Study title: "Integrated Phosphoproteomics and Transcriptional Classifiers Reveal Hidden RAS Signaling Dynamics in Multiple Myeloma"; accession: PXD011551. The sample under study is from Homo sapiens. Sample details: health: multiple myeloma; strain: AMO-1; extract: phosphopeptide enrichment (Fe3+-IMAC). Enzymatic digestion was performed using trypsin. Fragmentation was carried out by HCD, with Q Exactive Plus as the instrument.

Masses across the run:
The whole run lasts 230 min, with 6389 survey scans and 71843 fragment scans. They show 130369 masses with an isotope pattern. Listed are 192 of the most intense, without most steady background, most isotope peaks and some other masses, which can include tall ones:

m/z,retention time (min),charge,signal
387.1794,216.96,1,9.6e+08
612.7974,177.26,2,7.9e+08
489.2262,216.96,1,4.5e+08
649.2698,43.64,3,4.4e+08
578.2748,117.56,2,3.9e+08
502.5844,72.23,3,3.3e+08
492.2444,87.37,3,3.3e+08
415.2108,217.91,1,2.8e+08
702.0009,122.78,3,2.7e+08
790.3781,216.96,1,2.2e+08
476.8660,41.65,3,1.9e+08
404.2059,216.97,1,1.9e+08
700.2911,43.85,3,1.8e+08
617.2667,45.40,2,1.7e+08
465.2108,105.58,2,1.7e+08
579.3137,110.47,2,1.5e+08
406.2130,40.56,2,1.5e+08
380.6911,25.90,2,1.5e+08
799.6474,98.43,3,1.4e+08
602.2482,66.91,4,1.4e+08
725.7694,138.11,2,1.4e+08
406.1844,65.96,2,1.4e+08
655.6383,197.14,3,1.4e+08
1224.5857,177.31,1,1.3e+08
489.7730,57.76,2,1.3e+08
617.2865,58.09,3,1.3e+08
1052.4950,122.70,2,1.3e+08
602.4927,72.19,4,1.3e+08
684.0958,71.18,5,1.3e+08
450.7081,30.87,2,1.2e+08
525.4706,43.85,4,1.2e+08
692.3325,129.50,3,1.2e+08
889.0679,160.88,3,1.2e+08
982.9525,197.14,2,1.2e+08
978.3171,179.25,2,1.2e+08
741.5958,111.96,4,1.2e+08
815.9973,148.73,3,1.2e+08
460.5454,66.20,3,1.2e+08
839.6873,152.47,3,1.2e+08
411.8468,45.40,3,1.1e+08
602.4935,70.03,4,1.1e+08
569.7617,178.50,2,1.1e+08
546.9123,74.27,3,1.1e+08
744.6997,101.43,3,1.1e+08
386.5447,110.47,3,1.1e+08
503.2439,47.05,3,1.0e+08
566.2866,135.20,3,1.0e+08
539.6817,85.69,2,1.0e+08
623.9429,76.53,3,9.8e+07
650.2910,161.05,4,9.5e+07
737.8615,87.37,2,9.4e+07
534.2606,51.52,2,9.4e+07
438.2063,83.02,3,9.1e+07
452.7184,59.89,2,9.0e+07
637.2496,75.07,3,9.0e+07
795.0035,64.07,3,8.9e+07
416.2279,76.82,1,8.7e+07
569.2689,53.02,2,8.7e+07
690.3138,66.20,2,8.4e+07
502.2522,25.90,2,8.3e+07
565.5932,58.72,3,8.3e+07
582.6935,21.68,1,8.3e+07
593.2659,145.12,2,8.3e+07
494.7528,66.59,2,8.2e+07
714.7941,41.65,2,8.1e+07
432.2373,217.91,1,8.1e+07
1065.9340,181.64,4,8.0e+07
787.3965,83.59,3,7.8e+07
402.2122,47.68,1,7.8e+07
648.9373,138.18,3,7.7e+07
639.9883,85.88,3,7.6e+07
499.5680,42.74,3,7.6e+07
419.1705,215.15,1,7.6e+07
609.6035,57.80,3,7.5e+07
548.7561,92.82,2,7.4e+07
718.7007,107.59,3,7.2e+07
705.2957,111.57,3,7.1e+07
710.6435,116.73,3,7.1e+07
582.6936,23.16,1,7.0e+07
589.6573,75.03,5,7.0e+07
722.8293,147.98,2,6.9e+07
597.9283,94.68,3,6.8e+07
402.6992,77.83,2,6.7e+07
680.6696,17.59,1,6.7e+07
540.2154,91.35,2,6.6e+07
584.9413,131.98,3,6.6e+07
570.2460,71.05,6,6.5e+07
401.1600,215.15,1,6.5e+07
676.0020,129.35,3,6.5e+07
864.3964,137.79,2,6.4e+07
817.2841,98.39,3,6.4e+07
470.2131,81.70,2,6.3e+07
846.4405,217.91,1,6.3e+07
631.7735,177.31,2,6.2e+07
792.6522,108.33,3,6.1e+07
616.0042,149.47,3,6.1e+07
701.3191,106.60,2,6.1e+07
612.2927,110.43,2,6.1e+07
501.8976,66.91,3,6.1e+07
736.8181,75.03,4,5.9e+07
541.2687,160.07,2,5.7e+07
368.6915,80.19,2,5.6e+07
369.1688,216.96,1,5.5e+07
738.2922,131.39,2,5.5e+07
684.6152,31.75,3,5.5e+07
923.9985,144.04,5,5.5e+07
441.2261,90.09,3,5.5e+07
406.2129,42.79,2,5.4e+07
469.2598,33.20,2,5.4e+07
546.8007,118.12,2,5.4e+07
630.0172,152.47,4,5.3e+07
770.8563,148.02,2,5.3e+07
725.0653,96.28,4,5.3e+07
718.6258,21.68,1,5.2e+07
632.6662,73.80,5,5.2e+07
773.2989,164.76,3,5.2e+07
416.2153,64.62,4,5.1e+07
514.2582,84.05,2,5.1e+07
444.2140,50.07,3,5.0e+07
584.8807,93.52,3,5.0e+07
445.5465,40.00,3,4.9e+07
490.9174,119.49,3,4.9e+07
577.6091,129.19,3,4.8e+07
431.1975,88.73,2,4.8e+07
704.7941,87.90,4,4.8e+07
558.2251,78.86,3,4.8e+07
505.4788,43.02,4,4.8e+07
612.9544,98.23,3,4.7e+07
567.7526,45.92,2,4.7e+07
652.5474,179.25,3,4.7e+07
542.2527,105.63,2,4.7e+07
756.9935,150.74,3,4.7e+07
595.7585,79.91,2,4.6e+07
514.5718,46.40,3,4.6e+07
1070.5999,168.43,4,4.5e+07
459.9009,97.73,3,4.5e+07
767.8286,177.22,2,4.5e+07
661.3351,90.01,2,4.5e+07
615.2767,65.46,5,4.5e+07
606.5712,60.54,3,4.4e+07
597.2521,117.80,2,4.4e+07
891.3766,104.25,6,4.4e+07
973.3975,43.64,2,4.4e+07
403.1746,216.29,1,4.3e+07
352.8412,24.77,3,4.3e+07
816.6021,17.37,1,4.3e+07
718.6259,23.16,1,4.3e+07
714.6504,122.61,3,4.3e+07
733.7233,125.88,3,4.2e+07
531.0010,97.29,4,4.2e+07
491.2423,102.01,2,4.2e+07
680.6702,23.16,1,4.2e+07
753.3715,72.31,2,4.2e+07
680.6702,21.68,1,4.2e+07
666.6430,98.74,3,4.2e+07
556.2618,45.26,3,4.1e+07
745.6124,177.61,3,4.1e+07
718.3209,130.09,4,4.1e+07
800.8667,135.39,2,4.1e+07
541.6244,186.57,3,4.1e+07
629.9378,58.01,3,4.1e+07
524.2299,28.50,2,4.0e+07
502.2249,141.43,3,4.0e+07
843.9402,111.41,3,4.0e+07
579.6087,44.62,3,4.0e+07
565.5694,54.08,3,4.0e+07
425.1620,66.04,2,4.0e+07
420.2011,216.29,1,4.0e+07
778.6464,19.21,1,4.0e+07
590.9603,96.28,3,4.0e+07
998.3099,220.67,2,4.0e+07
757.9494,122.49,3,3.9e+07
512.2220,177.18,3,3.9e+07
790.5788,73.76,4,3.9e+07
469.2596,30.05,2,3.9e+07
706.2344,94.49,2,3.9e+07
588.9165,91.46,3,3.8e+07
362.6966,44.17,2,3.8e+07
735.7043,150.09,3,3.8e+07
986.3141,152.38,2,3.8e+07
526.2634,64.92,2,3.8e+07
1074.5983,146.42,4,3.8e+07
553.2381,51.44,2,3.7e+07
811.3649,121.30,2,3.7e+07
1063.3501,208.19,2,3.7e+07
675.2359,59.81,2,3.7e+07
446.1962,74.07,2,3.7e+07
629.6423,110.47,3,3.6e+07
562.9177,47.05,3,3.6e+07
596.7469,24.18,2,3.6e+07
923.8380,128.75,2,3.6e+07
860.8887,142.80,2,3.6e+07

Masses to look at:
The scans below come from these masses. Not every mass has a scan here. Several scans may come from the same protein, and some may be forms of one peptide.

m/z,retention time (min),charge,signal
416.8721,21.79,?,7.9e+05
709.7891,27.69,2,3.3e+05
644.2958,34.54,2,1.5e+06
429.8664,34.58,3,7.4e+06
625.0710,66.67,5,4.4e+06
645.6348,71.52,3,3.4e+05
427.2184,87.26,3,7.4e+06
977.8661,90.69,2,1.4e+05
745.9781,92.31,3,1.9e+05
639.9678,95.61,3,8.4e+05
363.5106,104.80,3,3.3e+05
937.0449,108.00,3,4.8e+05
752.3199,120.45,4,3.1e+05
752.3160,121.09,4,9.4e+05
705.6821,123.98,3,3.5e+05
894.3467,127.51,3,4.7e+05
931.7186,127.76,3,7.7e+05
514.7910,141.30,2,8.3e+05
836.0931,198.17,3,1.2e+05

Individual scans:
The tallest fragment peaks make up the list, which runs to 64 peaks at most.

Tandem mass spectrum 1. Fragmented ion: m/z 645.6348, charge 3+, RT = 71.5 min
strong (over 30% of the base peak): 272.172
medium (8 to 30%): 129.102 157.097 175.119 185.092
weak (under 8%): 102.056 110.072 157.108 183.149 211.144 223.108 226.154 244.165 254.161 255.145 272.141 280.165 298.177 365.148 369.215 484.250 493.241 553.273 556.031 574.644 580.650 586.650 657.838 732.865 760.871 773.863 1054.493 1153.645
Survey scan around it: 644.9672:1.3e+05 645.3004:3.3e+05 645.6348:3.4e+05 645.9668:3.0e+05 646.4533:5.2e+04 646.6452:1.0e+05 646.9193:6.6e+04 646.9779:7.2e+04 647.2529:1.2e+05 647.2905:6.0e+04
Proposed peptide: SPLAM(+15.99)SHASGVKTS(+79.97)PDPR via the M+1 peak (0.85); or anything else (0.15)
Source protein: Lysine-rich nucleolar protein 1 (KNOP1, Q1ED39)
Peak assignments: imm(H) (110.072); a2+ (157.097); y1-H2O+ (157.108); y1+ (175.119); internal PL-CO (183.149); b2+ (185.092); internal PL (211.144); y2-H2O+ (254.161); y2-NH3+ (255.145); y2+ (272.172); b3-H2O+ (280.165); b3+ (298.177); b4+ (369.215); y4+ (484.250); y5-H3PO4+ (553.273); b11+ (1054.493)

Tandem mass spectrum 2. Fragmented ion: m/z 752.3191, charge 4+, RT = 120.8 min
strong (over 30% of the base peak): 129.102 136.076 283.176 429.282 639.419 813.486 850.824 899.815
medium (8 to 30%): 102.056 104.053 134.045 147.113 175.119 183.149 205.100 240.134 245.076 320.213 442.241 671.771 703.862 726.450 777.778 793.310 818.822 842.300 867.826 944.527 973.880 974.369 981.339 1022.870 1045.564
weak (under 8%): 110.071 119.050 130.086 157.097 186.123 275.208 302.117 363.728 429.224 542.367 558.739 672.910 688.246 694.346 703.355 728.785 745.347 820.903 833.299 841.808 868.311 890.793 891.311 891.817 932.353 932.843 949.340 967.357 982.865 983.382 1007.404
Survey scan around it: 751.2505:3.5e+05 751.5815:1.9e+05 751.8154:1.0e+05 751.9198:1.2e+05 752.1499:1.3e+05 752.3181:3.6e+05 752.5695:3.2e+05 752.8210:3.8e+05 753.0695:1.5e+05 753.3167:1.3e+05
Proposed peptide: GRLDSSEM(+15.99)DHS(+79.97)ENEDYTMSSPLPGKK (0.98)
Source protein: Sister chromatid cohesion protein PDS5 homolog B (PDS5B, Q9NTI5)
Peak assignments: imm(E) (102.056); imm(M) (104.053); imm(H) (110.071); y1-H2O+ (129.102); y1-NH3+ (130.086); imm(Y) (136.076); y1+ (147.113); internal GK (186.123); internal ED (245.076); y2+ (275.208); internal PGK (283.176); y6++ (320.213); y7++ (363.728); y4+ (429.282); b4+ (442.241); y5+ (542.367); y6+ (639.419); b12-H3PO4++ (671.771); b17+++ (688.246); y7+ (726.450); b13-H3PO4++ (728.785); b7+ (745.347); b13++ (777.778); b14-H3PO4++ (793.310); y8+ (813.486); b14-H2O++ (833.299); b14++ (842.300); b15-H3PO4++ (850.824); b15++ (899.815); b16-H3PO4++ (932.353); y9+ (944.527); b16++ (981.339); b9+ (1007.404); b17-H2O++ (1022.870); y10+ (1045.564)

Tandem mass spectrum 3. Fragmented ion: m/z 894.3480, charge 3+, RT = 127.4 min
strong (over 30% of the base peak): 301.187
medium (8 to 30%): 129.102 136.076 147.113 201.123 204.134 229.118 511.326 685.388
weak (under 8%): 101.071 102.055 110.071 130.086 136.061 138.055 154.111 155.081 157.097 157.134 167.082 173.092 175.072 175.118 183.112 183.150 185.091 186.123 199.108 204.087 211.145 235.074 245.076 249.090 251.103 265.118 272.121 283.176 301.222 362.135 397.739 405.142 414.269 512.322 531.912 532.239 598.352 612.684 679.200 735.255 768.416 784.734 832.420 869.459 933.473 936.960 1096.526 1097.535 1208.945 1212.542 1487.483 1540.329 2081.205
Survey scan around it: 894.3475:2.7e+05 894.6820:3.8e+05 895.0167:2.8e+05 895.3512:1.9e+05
Proposed peptide: LDSSEM(+15.99)DHS(+79.97)ENEDYTM(+15.99)SSPLPGK (0.35); or LDSS(+79.97)EM(+15.99)DHSENEDYTM(+15.99)SSPLPGK (0.35); or LDS(+79.97)SEM(+15.99)DHSENEDYTM(+15.99)SSPLPGK (0.25)
Positional isomers that this scan does not fully resolve.
Source protein: Sister chromatid cohesion protein PDS5 homolog B (PDS5B, Q9NTI5)
Peak assignments (best match): imm(E) (102.055); imm(H) (110.071); y1-H2O+ (129.102); y1-NH3+ (130.086); imm(Y) (136.076); y1+ (147.113); internal PG (155.081); internal SP-CO (157.097); internal SP-H2O (167.082); internal SS (175.072); internal PL-CO (183.150); internal SP (185.091); y2-H2O+ (186.123); a2+ (201.123); y2+ (204.134); internal PL (211.145); b2+ (229.118); internal M(+15.99)S (235.074); internal ED (245.076); internal TM(+15.99) (249.090); internal YT (265.118); internal SSP (272.121); y3-H2O+ (283.176); y3+ (301.187); y4+ (414.269); y5+ (511.326); y6+ (598.352); y7+ (685.388); b13-NH3++ (784.734); y8+ (832.420); y9+ (933.473); y10+ (1096.526); y10+ isotope (1097.535)

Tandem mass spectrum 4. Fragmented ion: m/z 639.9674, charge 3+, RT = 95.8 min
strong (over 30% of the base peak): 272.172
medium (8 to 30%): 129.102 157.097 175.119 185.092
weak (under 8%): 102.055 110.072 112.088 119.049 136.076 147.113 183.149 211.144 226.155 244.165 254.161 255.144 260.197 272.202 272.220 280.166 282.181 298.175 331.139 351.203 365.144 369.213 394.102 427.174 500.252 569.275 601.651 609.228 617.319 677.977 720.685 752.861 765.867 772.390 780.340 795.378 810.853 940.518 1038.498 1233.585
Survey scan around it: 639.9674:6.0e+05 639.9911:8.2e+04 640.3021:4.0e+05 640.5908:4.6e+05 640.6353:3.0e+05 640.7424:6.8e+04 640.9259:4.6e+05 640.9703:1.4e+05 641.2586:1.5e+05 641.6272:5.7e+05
Proposed peptide: SPLAMSHASGVKTS(+79.97)PDPR (0.80); or SPLAMSHASGVKT(+79.97)SPDPR (0.15)
Positional isomers that this scan does not fully resolve.
Source protein: Lysine-rich nucleolar protein 1 (KNOP1, Q1ED39)
Peak assignments (best match): imm(H) (110.072); imm(R-NH3) (112.088); a2+ (157.097); y1+ (175.119); internal PL-CO (183.149); b2+ (185.092); internal PL (211.144); y2-H2O+ (254.161); y2-NH3+ (255.144); y2+ (272.172); b3-H2O+ (280.166); internal PLA (282.181); b3+ (298.175); b4-H2O+ (351.203); b4+ (369.213); internal AMSH (427.174); b5+ (500.252); b6-H2O+ (569.275); y12-H3PO4++ (617.319); b8+ (795.378); y15++ (810.853); b11+ (1038.498)

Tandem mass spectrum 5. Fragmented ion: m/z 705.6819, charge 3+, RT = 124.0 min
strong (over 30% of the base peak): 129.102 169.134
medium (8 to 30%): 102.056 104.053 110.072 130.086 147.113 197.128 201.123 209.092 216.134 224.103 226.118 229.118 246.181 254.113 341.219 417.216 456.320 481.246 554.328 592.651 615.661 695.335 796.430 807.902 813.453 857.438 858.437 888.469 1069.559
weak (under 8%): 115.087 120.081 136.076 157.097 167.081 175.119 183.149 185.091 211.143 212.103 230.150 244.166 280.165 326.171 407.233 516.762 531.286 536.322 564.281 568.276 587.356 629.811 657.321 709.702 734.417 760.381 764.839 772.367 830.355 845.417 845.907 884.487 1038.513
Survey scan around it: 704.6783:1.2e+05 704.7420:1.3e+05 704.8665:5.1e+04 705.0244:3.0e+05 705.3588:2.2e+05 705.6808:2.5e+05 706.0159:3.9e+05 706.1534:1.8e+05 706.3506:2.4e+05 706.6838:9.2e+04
Proposed peptide: ATS(+79.97)PSKSVAHGQAPEMPLVK (0.70); or AT(+79.97)SPSKSVAHGQAPEMPLVK (0.15); or anything else (0.15)
Positional isomers that this scan does not fully resolve.
Source protein: Lysine-rich nucleolar protein 1 (KNOP1, Q1ED39)
Peak assignments (best match): imm(E) (102.056); imm(M) (104.053); imm(H) (110.072); y1-H2O+ (129.102); y1-NH3+ (130.086); y1+ (147.113); y2+ (246.181); y7++ (407.233); y4+ (456.320); internal PEMPL (568.276); y5+ (587.356); y17+++ (592.651); b15++ (764.839); y15++ (796.430); y7+ (813.453); b16++ (830.355); y8+ (884.487); y17++ (888.469); y10+ (1069.559)

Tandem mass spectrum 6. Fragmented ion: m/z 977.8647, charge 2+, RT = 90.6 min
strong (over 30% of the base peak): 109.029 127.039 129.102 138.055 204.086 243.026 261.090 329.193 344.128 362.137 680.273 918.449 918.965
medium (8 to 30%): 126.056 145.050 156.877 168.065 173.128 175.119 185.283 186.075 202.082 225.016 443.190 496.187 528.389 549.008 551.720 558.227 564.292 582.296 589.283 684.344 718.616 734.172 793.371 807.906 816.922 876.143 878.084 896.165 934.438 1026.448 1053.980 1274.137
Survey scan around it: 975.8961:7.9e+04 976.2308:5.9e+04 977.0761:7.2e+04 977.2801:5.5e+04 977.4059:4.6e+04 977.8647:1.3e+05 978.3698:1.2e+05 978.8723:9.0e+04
Proposed peptide: METVSNAS(+79.97)SSSNPSS(+79.97)PGR (0.45); or METVSNASS(+79.97)SSNPSS(+79.97)PGR (0.20); or METVS(+79.97)NASSSSNPSS(+79.97)PGR (0.10); or METVSNASSS(+79.97)SNPSS(+79.97)PGR (0.05); or anything else (0.20)
Positional isomers that this scan does not fully resolve.
Source protein: Sister chromatid cohesion protein PDS5 homolog B (PDS5B, Q9NTI5), if the peptide is right
Peak assignments (best match): y1+ (175.119); b2+ (261.090); y3+ (329.193); b3-H2O+ (344.128); b3+ (362.137); b4-H2O+ (443.190); y4+ (496.187); y6-H3PO4+ (582.296); y6+ (680.273)

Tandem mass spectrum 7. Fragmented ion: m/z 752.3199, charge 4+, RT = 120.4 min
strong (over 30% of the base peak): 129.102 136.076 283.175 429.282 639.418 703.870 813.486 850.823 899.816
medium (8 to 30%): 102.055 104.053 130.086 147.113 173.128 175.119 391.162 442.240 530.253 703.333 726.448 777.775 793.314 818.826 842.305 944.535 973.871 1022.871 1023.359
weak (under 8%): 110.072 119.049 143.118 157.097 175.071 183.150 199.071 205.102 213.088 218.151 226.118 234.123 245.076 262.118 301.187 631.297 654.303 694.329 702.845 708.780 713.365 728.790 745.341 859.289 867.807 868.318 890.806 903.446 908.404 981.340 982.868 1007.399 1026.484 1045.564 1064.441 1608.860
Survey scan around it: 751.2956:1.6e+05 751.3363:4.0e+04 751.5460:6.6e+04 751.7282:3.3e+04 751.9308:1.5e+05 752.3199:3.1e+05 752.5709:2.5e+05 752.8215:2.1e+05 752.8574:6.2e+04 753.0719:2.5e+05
Same precursor as scan 2 and at about the same time. Recurring here: scan 2's b16++, y1+, y4+, y6+, y7+, y8+, y9+ and y10+.
Proposed peptide: GRLDSSEM(+15.99)DHS(+79.97)ENEDYTMSSPLPGKK (0.95)
Source protein: Sister chromatid cohesion protein PDS5 homolog B (PDS5B, Q9NTI5)
Peak assignments: imm(E) (102.055); imm(M) (104.053); imm(H) (110.072); y1-H2O+ (129.102); y1-NH3+ (130.086); imm(Y) (136.076); y1+ (147.113); internal SS (175.071); internal ED (245.076); internal PGK (283.175); y4+ (429.282); b4+ (442.240); y6+ (639.418); y7+ (726.448); b13-H3PO4++ (728.790); b7+ (745.341); b13++ (777.775); b14-H3PO4++ (793.314); y8+ (813.486); b14++ (842.305); b15-H3PO4++ (850.823); b15-H2O++ (890.806); b15++ (899.816); y9+ (944.535); b16++ (981.340); b17-H3PO4++ (982.868); b9+ (1007.399); b17-H2O++ (1022.871); b17-NH3++ (1023.359); y10+ (1045.564)

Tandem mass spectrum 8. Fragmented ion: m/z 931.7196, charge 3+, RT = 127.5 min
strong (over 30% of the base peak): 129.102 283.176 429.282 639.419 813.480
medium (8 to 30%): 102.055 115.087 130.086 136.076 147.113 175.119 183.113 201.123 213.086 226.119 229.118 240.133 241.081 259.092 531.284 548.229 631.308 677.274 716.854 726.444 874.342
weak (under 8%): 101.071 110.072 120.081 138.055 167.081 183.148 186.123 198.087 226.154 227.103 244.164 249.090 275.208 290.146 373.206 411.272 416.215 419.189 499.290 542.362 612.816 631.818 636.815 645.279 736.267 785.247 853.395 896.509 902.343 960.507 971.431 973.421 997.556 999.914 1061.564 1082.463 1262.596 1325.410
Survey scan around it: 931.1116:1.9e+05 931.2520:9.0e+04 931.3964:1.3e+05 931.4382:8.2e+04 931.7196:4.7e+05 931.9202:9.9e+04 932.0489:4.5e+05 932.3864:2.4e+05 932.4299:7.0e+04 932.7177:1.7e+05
Compared with scan 2, the neutral mass is about 213.11 Da lighter. The peaks in common include that scan's y1+, y2+, y4+, y5+, y6+, y7+ and y8+.
Proposed peptide: LDSSEMDHS(+79.97)ENEDYTM(+15.99)SSPLPGKK (0.70); or LDSS(+79.97)EMDHSENEDYTM(+15.99)SSPLPGKK (0.10); or LDS(+79.97)SEMDHSENEDYTM(+15.99)SSPLPGKK (0.10)
Positional isomers that this scan does not fully resolve.
Source protein: Sister chromatid cohesion protein PDS5 homolog B (PDS5B, Q9NTI5)
Peak assignments (best match): imm(E) (102.055); imm(H) (110.072); y1-H2O+ (129.102); y1-NH3+ (130.086); imm(Y) (136.076); y1+ (147.113); a2+ (201.123); b2+ (229.118); y2+ (275.208); internal PGK (283.176); y4-H2O+ (411.272); y4+ (429.282); y10++ (531.284); y5+ (542.362); y11++ (612.816); y6+ (639.419); y7+ (726.444); b13-H3PO4++ (736.267); b13++ (785.247); y8+ (813.480); y9+ (960.507); y17-NH3++ (999.914); y10+ (1061.564); y19-H3PO4++ (1082.463); b11+ (1325.410)

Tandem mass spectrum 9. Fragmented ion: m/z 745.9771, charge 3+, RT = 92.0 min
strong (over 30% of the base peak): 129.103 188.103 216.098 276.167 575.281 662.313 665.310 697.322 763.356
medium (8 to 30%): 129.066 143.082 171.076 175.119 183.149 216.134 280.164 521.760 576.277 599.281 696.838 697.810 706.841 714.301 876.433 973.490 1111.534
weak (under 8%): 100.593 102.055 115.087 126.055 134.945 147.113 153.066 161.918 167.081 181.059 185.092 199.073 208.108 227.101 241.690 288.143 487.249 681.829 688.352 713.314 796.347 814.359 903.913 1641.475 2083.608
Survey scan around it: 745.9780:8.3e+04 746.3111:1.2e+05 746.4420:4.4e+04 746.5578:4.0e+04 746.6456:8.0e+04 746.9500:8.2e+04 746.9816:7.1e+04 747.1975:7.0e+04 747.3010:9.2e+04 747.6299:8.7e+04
Proposed peptide: NTGGDSKT(+79.97)APSS(+79.97)PLTSPSDTR (0.35); or NTGGDS(+79.97)KTAPSS(+79.97)PLTSPSDTR (0.30); or NTGGDSKTAPS(+79.97)S(+79.97)PLTSPSDTR (0.25)
Positional isomers that this scan does not fully resolve.
Source protein: Testis-expressed protein 2 (TEX2, Q8IWB9)
Peak assignments (best match): internal PS-H2O (167.081); y1+ (175.119); internal PS (185.092); a2+ (188.103); b2-NH3+ (199.073); b2+ (216.098); internal SK (216.134); y2+ (276.167); y5++ (288.143); y9++ (487.249); y10-H3PO4++ (521.760); y5+ (575.281); y6+ (662.313); prec-H3PO4+++ (713.314); y7+ (763.356); b9-H3PO4+ (814.359); y8+ (876.433); y9+ (973.490)

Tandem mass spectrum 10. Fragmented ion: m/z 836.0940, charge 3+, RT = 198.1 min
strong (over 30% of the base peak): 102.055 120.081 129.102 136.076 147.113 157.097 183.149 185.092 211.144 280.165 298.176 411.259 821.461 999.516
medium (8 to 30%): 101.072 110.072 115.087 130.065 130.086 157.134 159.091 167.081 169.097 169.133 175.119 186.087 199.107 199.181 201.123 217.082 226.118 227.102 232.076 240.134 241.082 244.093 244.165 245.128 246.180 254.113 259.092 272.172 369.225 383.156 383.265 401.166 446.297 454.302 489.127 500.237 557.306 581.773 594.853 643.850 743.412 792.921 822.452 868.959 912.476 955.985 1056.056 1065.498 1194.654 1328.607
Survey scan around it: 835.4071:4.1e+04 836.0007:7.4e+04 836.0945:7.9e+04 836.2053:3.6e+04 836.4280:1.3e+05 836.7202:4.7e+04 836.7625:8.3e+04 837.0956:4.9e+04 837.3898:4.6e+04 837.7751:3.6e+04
Proposed peptide: SPILSSSAS(+79.97)TSTLSSAKPFMSLVK (0.25); or SPILSSSASTS(+79.97)TLSSAKPFMSLVK (0.25); or SPILSSSASTST(+79.97)LSSAKPFMSLVK (0.15); or SPILSSSAST(+79.97)STLSSAKPFMSLVK (0.10); or anything else (0.25)
Positional isomers that this scan does not fully resolve.
Source protein: Testis-expressed protein 2 (TEX2, Q8IWB9), if the peptide is right
Peak assignments (best match): imm(F) (120.081); y1-H2O+ (129.102); y1-NH3+ (130.086); y1+ (147.113); a2+ (157.097); b2-H2O+ (167.081); internal PI-CO (183.149); b2+ (185.092); internal LS (201.123); internal PI (211.144); internal PF (245.128); y2+ (246.180); b3-H2O+ (280.165); b3+ (298.176); a4+ (383.265); b4+ (411.259); y4+ (446.297); y7+ (821.461); y17-H3PO4++ (868.959); y18-H3PO4++ (912.476); y20-H3PO4++ (999.516); y21-H3PO4++ (1056.056); b21-H2O++ (1065.498); y11+ (1194.654)

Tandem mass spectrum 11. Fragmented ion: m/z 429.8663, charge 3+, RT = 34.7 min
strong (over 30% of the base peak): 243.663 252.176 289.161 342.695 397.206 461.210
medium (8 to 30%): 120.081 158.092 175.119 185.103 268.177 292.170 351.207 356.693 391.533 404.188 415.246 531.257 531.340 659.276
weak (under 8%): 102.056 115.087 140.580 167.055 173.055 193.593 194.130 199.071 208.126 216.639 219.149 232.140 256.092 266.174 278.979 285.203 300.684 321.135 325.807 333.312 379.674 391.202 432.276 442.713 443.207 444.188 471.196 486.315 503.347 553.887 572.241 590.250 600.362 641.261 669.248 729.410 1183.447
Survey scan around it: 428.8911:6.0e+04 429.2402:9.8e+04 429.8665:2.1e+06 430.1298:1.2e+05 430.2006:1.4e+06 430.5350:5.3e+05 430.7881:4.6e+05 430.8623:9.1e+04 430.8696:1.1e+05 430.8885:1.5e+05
Proposed peptide: KRFVS(+79.97)EGDGGR (0.99)
Source protein: Programmed cell death protein 4 (PDCD4, Q53EL6)
Peak assignments: imm(E) (102.056); imm(F) (120.081); y1-NH3+ (158.092); internal GD (173.055); y1+ (175.119); y4-H2O++ (193.593); b3-NH3++ (208.126); b3++ (216.639); y2+ (232.140); b4++ (266.174); b2-NH3+ (268.177); b2+ (285.203); y3+ (289.161); b5-H3PO4++ (300.684); y8-H3PO4++ (379.674); prec-H3PO4+++ (397.206); y4+ (404.188); b3-NH3+ (415.246); b3+ (432.276); y5+ (461.210); a4+ (503.347); y10-H3PO4++ (531.257); b4+ (531.340); y6-H2O+ (572.241); y6+ (590.250); b5-H3PO4+ (600.362); y7-H3PO4+ (659.276); b6-H3PO4+ (729.410)

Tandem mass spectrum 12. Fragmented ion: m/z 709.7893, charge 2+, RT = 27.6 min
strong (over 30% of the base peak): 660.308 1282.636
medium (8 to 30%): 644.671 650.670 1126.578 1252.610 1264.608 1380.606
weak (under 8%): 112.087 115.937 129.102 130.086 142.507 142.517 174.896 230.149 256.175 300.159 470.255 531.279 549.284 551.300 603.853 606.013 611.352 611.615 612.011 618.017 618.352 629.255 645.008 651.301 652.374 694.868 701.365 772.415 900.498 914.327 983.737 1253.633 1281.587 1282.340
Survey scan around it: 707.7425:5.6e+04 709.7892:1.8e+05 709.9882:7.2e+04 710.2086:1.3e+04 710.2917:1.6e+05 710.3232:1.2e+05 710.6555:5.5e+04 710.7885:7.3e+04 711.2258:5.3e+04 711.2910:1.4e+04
Proposed peptide: unknown

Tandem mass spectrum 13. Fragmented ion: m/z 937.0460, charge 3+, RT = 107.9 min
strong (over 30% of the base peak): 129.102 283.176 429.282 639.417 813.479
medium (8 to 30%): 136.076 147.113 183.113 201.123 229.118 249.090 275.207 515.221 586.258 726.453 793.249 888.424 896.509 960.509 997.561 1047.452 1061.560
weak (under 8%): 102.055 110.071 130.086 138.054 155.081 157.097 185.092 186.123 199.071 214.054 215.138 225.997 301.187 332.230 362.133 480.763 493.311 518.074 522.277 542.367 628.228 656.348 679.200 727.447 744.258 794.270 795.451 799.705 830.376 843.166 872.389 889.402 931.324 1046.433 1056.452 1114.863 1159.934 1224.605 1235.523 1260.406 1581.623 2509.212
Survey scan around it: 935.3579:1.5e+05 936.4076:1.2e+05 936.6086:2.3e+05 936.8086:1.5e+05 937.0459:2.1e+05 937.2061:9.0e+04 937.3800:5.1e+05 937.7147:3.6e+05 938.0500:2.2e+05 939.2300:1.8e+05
Proposed peptide: LDSS(+79.97)EM(+15.99)DHSENEDYTM(+15.99)SSPLPGKK (0.35); or LDS(+79.97)SEM(+15.99)DHSENEDYTM(+15.99)SSPLPGKK (0.30); or LDSSEM(+15.99)DHS(+79.97)ENEDYTM(+15.99)SSPLPGKK (0.30)
Positional isomers that this scan does not fully resolve.
Source protein: Sister chromatid cohesion protein PDS5 homolog B (PDS5B, Q9NTI5)
Peak assignments (best match): imm(E) (102.055); imm(H) (110.071); y1-H2O+ (129.102); y1-NH3+ (130.086); imm(Y) (136.076); y1+ (147.113); internal PG (155.081); internal SP-CO (157.097); internal SP (185.092); internal GK (186.123); a2+ (201.123); b2+ (229.118); internal TM(+15.99) (249.090); y2+ (275.207); internal PGK (283.176); y3+ (332.230); y4+ (429.282); y9++ (480.763); internal PLPGK (493.311); y10-H2O++ (522.277); y5+ (542.367); y6+ (639.417); y7+ (726.453); b13-H3PO4++ (744.258); b13++ (793.249); y8+ (813.479); y9+ (960.509); y10-CH4SO+ (997.561); y10+ (1061.560)

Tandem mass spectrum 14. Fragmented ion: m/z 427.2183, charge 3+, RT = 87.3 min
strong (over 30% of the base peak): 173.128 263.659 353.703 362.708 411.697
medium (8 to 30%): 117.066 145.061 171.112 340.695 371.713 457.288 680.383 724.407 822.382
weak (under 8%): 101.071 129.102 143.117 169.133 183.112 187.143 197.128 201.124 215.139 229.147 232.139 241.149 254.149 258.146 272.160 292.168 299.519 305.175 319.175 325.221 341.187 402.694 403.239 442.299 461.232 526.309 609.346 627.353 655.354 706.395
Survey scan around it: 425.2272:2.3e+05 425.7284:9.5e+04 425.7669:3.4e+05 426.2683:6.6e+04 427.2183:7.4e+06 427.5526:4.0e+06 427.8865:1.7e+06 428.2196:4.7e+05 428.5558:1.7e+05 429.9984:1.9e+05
Proposed peptide: SGLTVPTS(+79.97)PKGR (0.99)
Source protein: Programmed cell death protein 4 (PDCD4, Q53EL6)
Peak assignments: a2+ (117.066); internal GL-CO (143.117); b2+ (145.061); internal VP-CO (169.133); internal GL (171.112); internal TV-CO (173.128); internal TV-H2O (183.112); internal LT-CO (187.143); internal VP (197.128); internal TV (201.124); internal LT (215.139); y4++ (229.147); y2+ (232.139); internal GLT-H2O (254.149); b3+ (258.146); y5-H3PO4++ (263.659); internal GLT (272.160); b4-H2O+ (341.187); y7-H3PO4++ (362.708); y7-H2O++ (402.694); y7++ (411.697); y4+ (457.288); y8++ (461.232); y5-H3PO4+ (526.309); y6-H3PO4+ (627.353); y7-H3PO4+ (724.407); y7+ (822.382)

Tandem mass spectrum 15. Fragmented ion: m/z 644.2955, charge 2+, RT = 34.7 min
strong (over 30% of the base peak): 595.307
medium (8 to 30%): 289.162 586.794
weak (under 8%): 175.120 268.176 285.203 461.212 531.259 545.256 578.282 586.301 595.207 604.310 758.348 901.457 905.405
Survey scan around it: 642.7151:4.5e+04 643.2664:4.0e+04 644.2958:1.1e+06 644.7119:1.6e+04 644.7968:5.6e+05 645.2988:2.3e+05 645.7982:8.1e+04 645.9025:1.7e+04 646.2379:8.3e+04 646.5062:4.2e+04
The same neutral mass as scan 11, at another charge and at about the same time. The peaks in common include that scan's b2+, y1+, y3+ and y5+.
Proposed peptide: KRFVS(+79.97)EGDGGR (0.99)
Source protein: Programmed cell death protein 4 (PDCD4, Q53EL6)
Peak assignments: y1+ (175.120); b2-NH3+ (268.176); b2+ (285.203); y3+ (289.162); y5+ (461.212); y10-H3PO4++ (531.259); prec-H3PO4++ (595.307); y8-H3PO4+ (758.348); b8-H3PO4+ (901.457); y9-H3PO4+ (905.405)

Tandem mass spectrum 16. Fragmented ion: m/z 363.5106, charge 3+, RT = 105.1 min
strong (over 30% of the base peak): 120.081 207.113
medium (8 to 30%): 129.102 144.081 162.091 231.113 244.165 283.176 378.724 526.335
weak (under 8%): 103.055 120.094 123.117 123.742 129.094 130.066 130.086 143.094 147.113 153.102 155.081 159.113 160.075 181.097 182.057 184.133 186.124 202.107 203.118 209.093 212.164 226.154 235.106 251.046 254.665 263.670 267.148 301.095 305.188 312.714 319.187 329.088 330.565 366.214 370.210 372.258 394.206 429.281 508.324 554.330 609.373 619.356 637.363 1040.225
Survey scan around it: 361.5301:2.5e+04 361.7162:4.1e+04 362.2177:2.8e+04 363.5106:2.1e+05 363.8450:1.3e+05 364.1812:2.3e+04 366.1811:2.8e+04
Proposed peptide: SFFT(+79.97)PGKPK (0.99)
Source protein: Sister chromatid cohesion protein PDS5 homolog B (PDS5B, Q9NTI5)
Peak assignments: imm(F) (120.081); y1-H2O+ (129.102); y1-NH3+ (130.086); y1+ (147.113); internal PG (155.081); internal GK (186.124); a2+ (207.113); y2-H2O+ (226.154); b2+ (235.106); y2+ (244.165); y5++ (263.670); internal PGK (283.176); internal FT(+79.97)-CO (301.095); y6-H3PO4++ (305.188); internal FT(+79.97) (329.088); y3+ (372.258); y7-H3PO4++ (378.724); y4+ (429.281); y5+ (526.335); y6-H3PO4+ (609.373)

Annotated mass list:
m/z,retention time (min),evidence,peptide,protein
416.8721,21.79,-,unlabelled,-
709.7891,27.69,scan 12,unlabelled,-
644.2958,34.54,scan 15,KRFVS(+79.97)EGDGGR,PDCD4
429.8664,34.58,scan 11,KRFVS(+79.97)EGDGGR,PDCD4
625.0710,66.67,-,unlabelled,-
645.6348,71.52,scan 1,SPLAM(+15.99)SHASGVKTS(+79.97)PDPR via the M+1 peak,KNOP1
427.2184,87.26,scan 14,SGLTVPTS(+79.97)PKGR,PDCD4
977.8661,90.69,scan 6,METVSNAS(+79.97)SSSNPSS(+79.97)PGR (only a guess),"PDS5B, if the peptide is right"
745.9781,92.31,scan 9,NTGGDSKT(+79.97)APSS(+79.97)PLTSPSDTR (site uncertain),TEX2
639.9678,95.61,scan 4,SPLAMSHASGVKTS(+79.97)PDPR (site uncertain),KNOP1
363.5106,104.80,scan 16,SFFT(+79.97)PGKPK,PDS5B
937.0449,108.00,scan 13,LDSS(+79.97)EM(+15.99)DHSENEDYTM(+15.99)SSPLPGKK (site uncertain),PDS5B
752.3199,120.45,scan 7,GRLDSSEM(+15.99)DHS(+79.97)ENEDYTMSSPLPGKK,PDS5B
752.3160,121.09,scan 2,GRLDSSEM(+15.99)DHS(+79.97)ENEDYTMSSPLPGKK,PDS5B
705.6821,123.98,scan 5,ATS(+79.97)PSKSVAHGQAPEMPLVK (site uncertain),KNOP1
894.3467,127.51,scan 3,LDSSEM(+15.99)DHS(+79.97)ENEDYTM(+15.99)SSPLPGK (site uncertain),PDS5B
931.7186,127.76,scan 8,LDSSEMDHS(+79.97)ENEDYTM(+15.99)SSPLPGKK (site uncertain),PDS5B
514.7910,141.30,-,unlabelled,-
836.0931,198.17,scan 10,SPILSSSAS(+79.97)TSTLSSAKPFMSLVK (only a guess),"TEX2, if the peptide is right"

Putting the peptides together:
- Scans 1, 4 and 5: 2 peptides of Lysine-rich nucleolar protein 1 (KNOP1, Q1ED39). These scans cover residues 46-65 and 119-136 of its 458 residues.
- Scans 2, 3, 7, 8, 13 and 16: 4 peptides of Sister chromatid cohesion protein PDS5 homolog B (PDS5B, Q9NTI5). These scans cover residues 1118-1126 and 1172-1197 of its 1447 residues. Scan 6 may belong here too.
- Scans 11, 14 and 15: 2 peptides of Programmed cell death protein 4 (PDCD4, Q53EL6). These scans cover residues 87-98 and 453-463 of its 469 residues.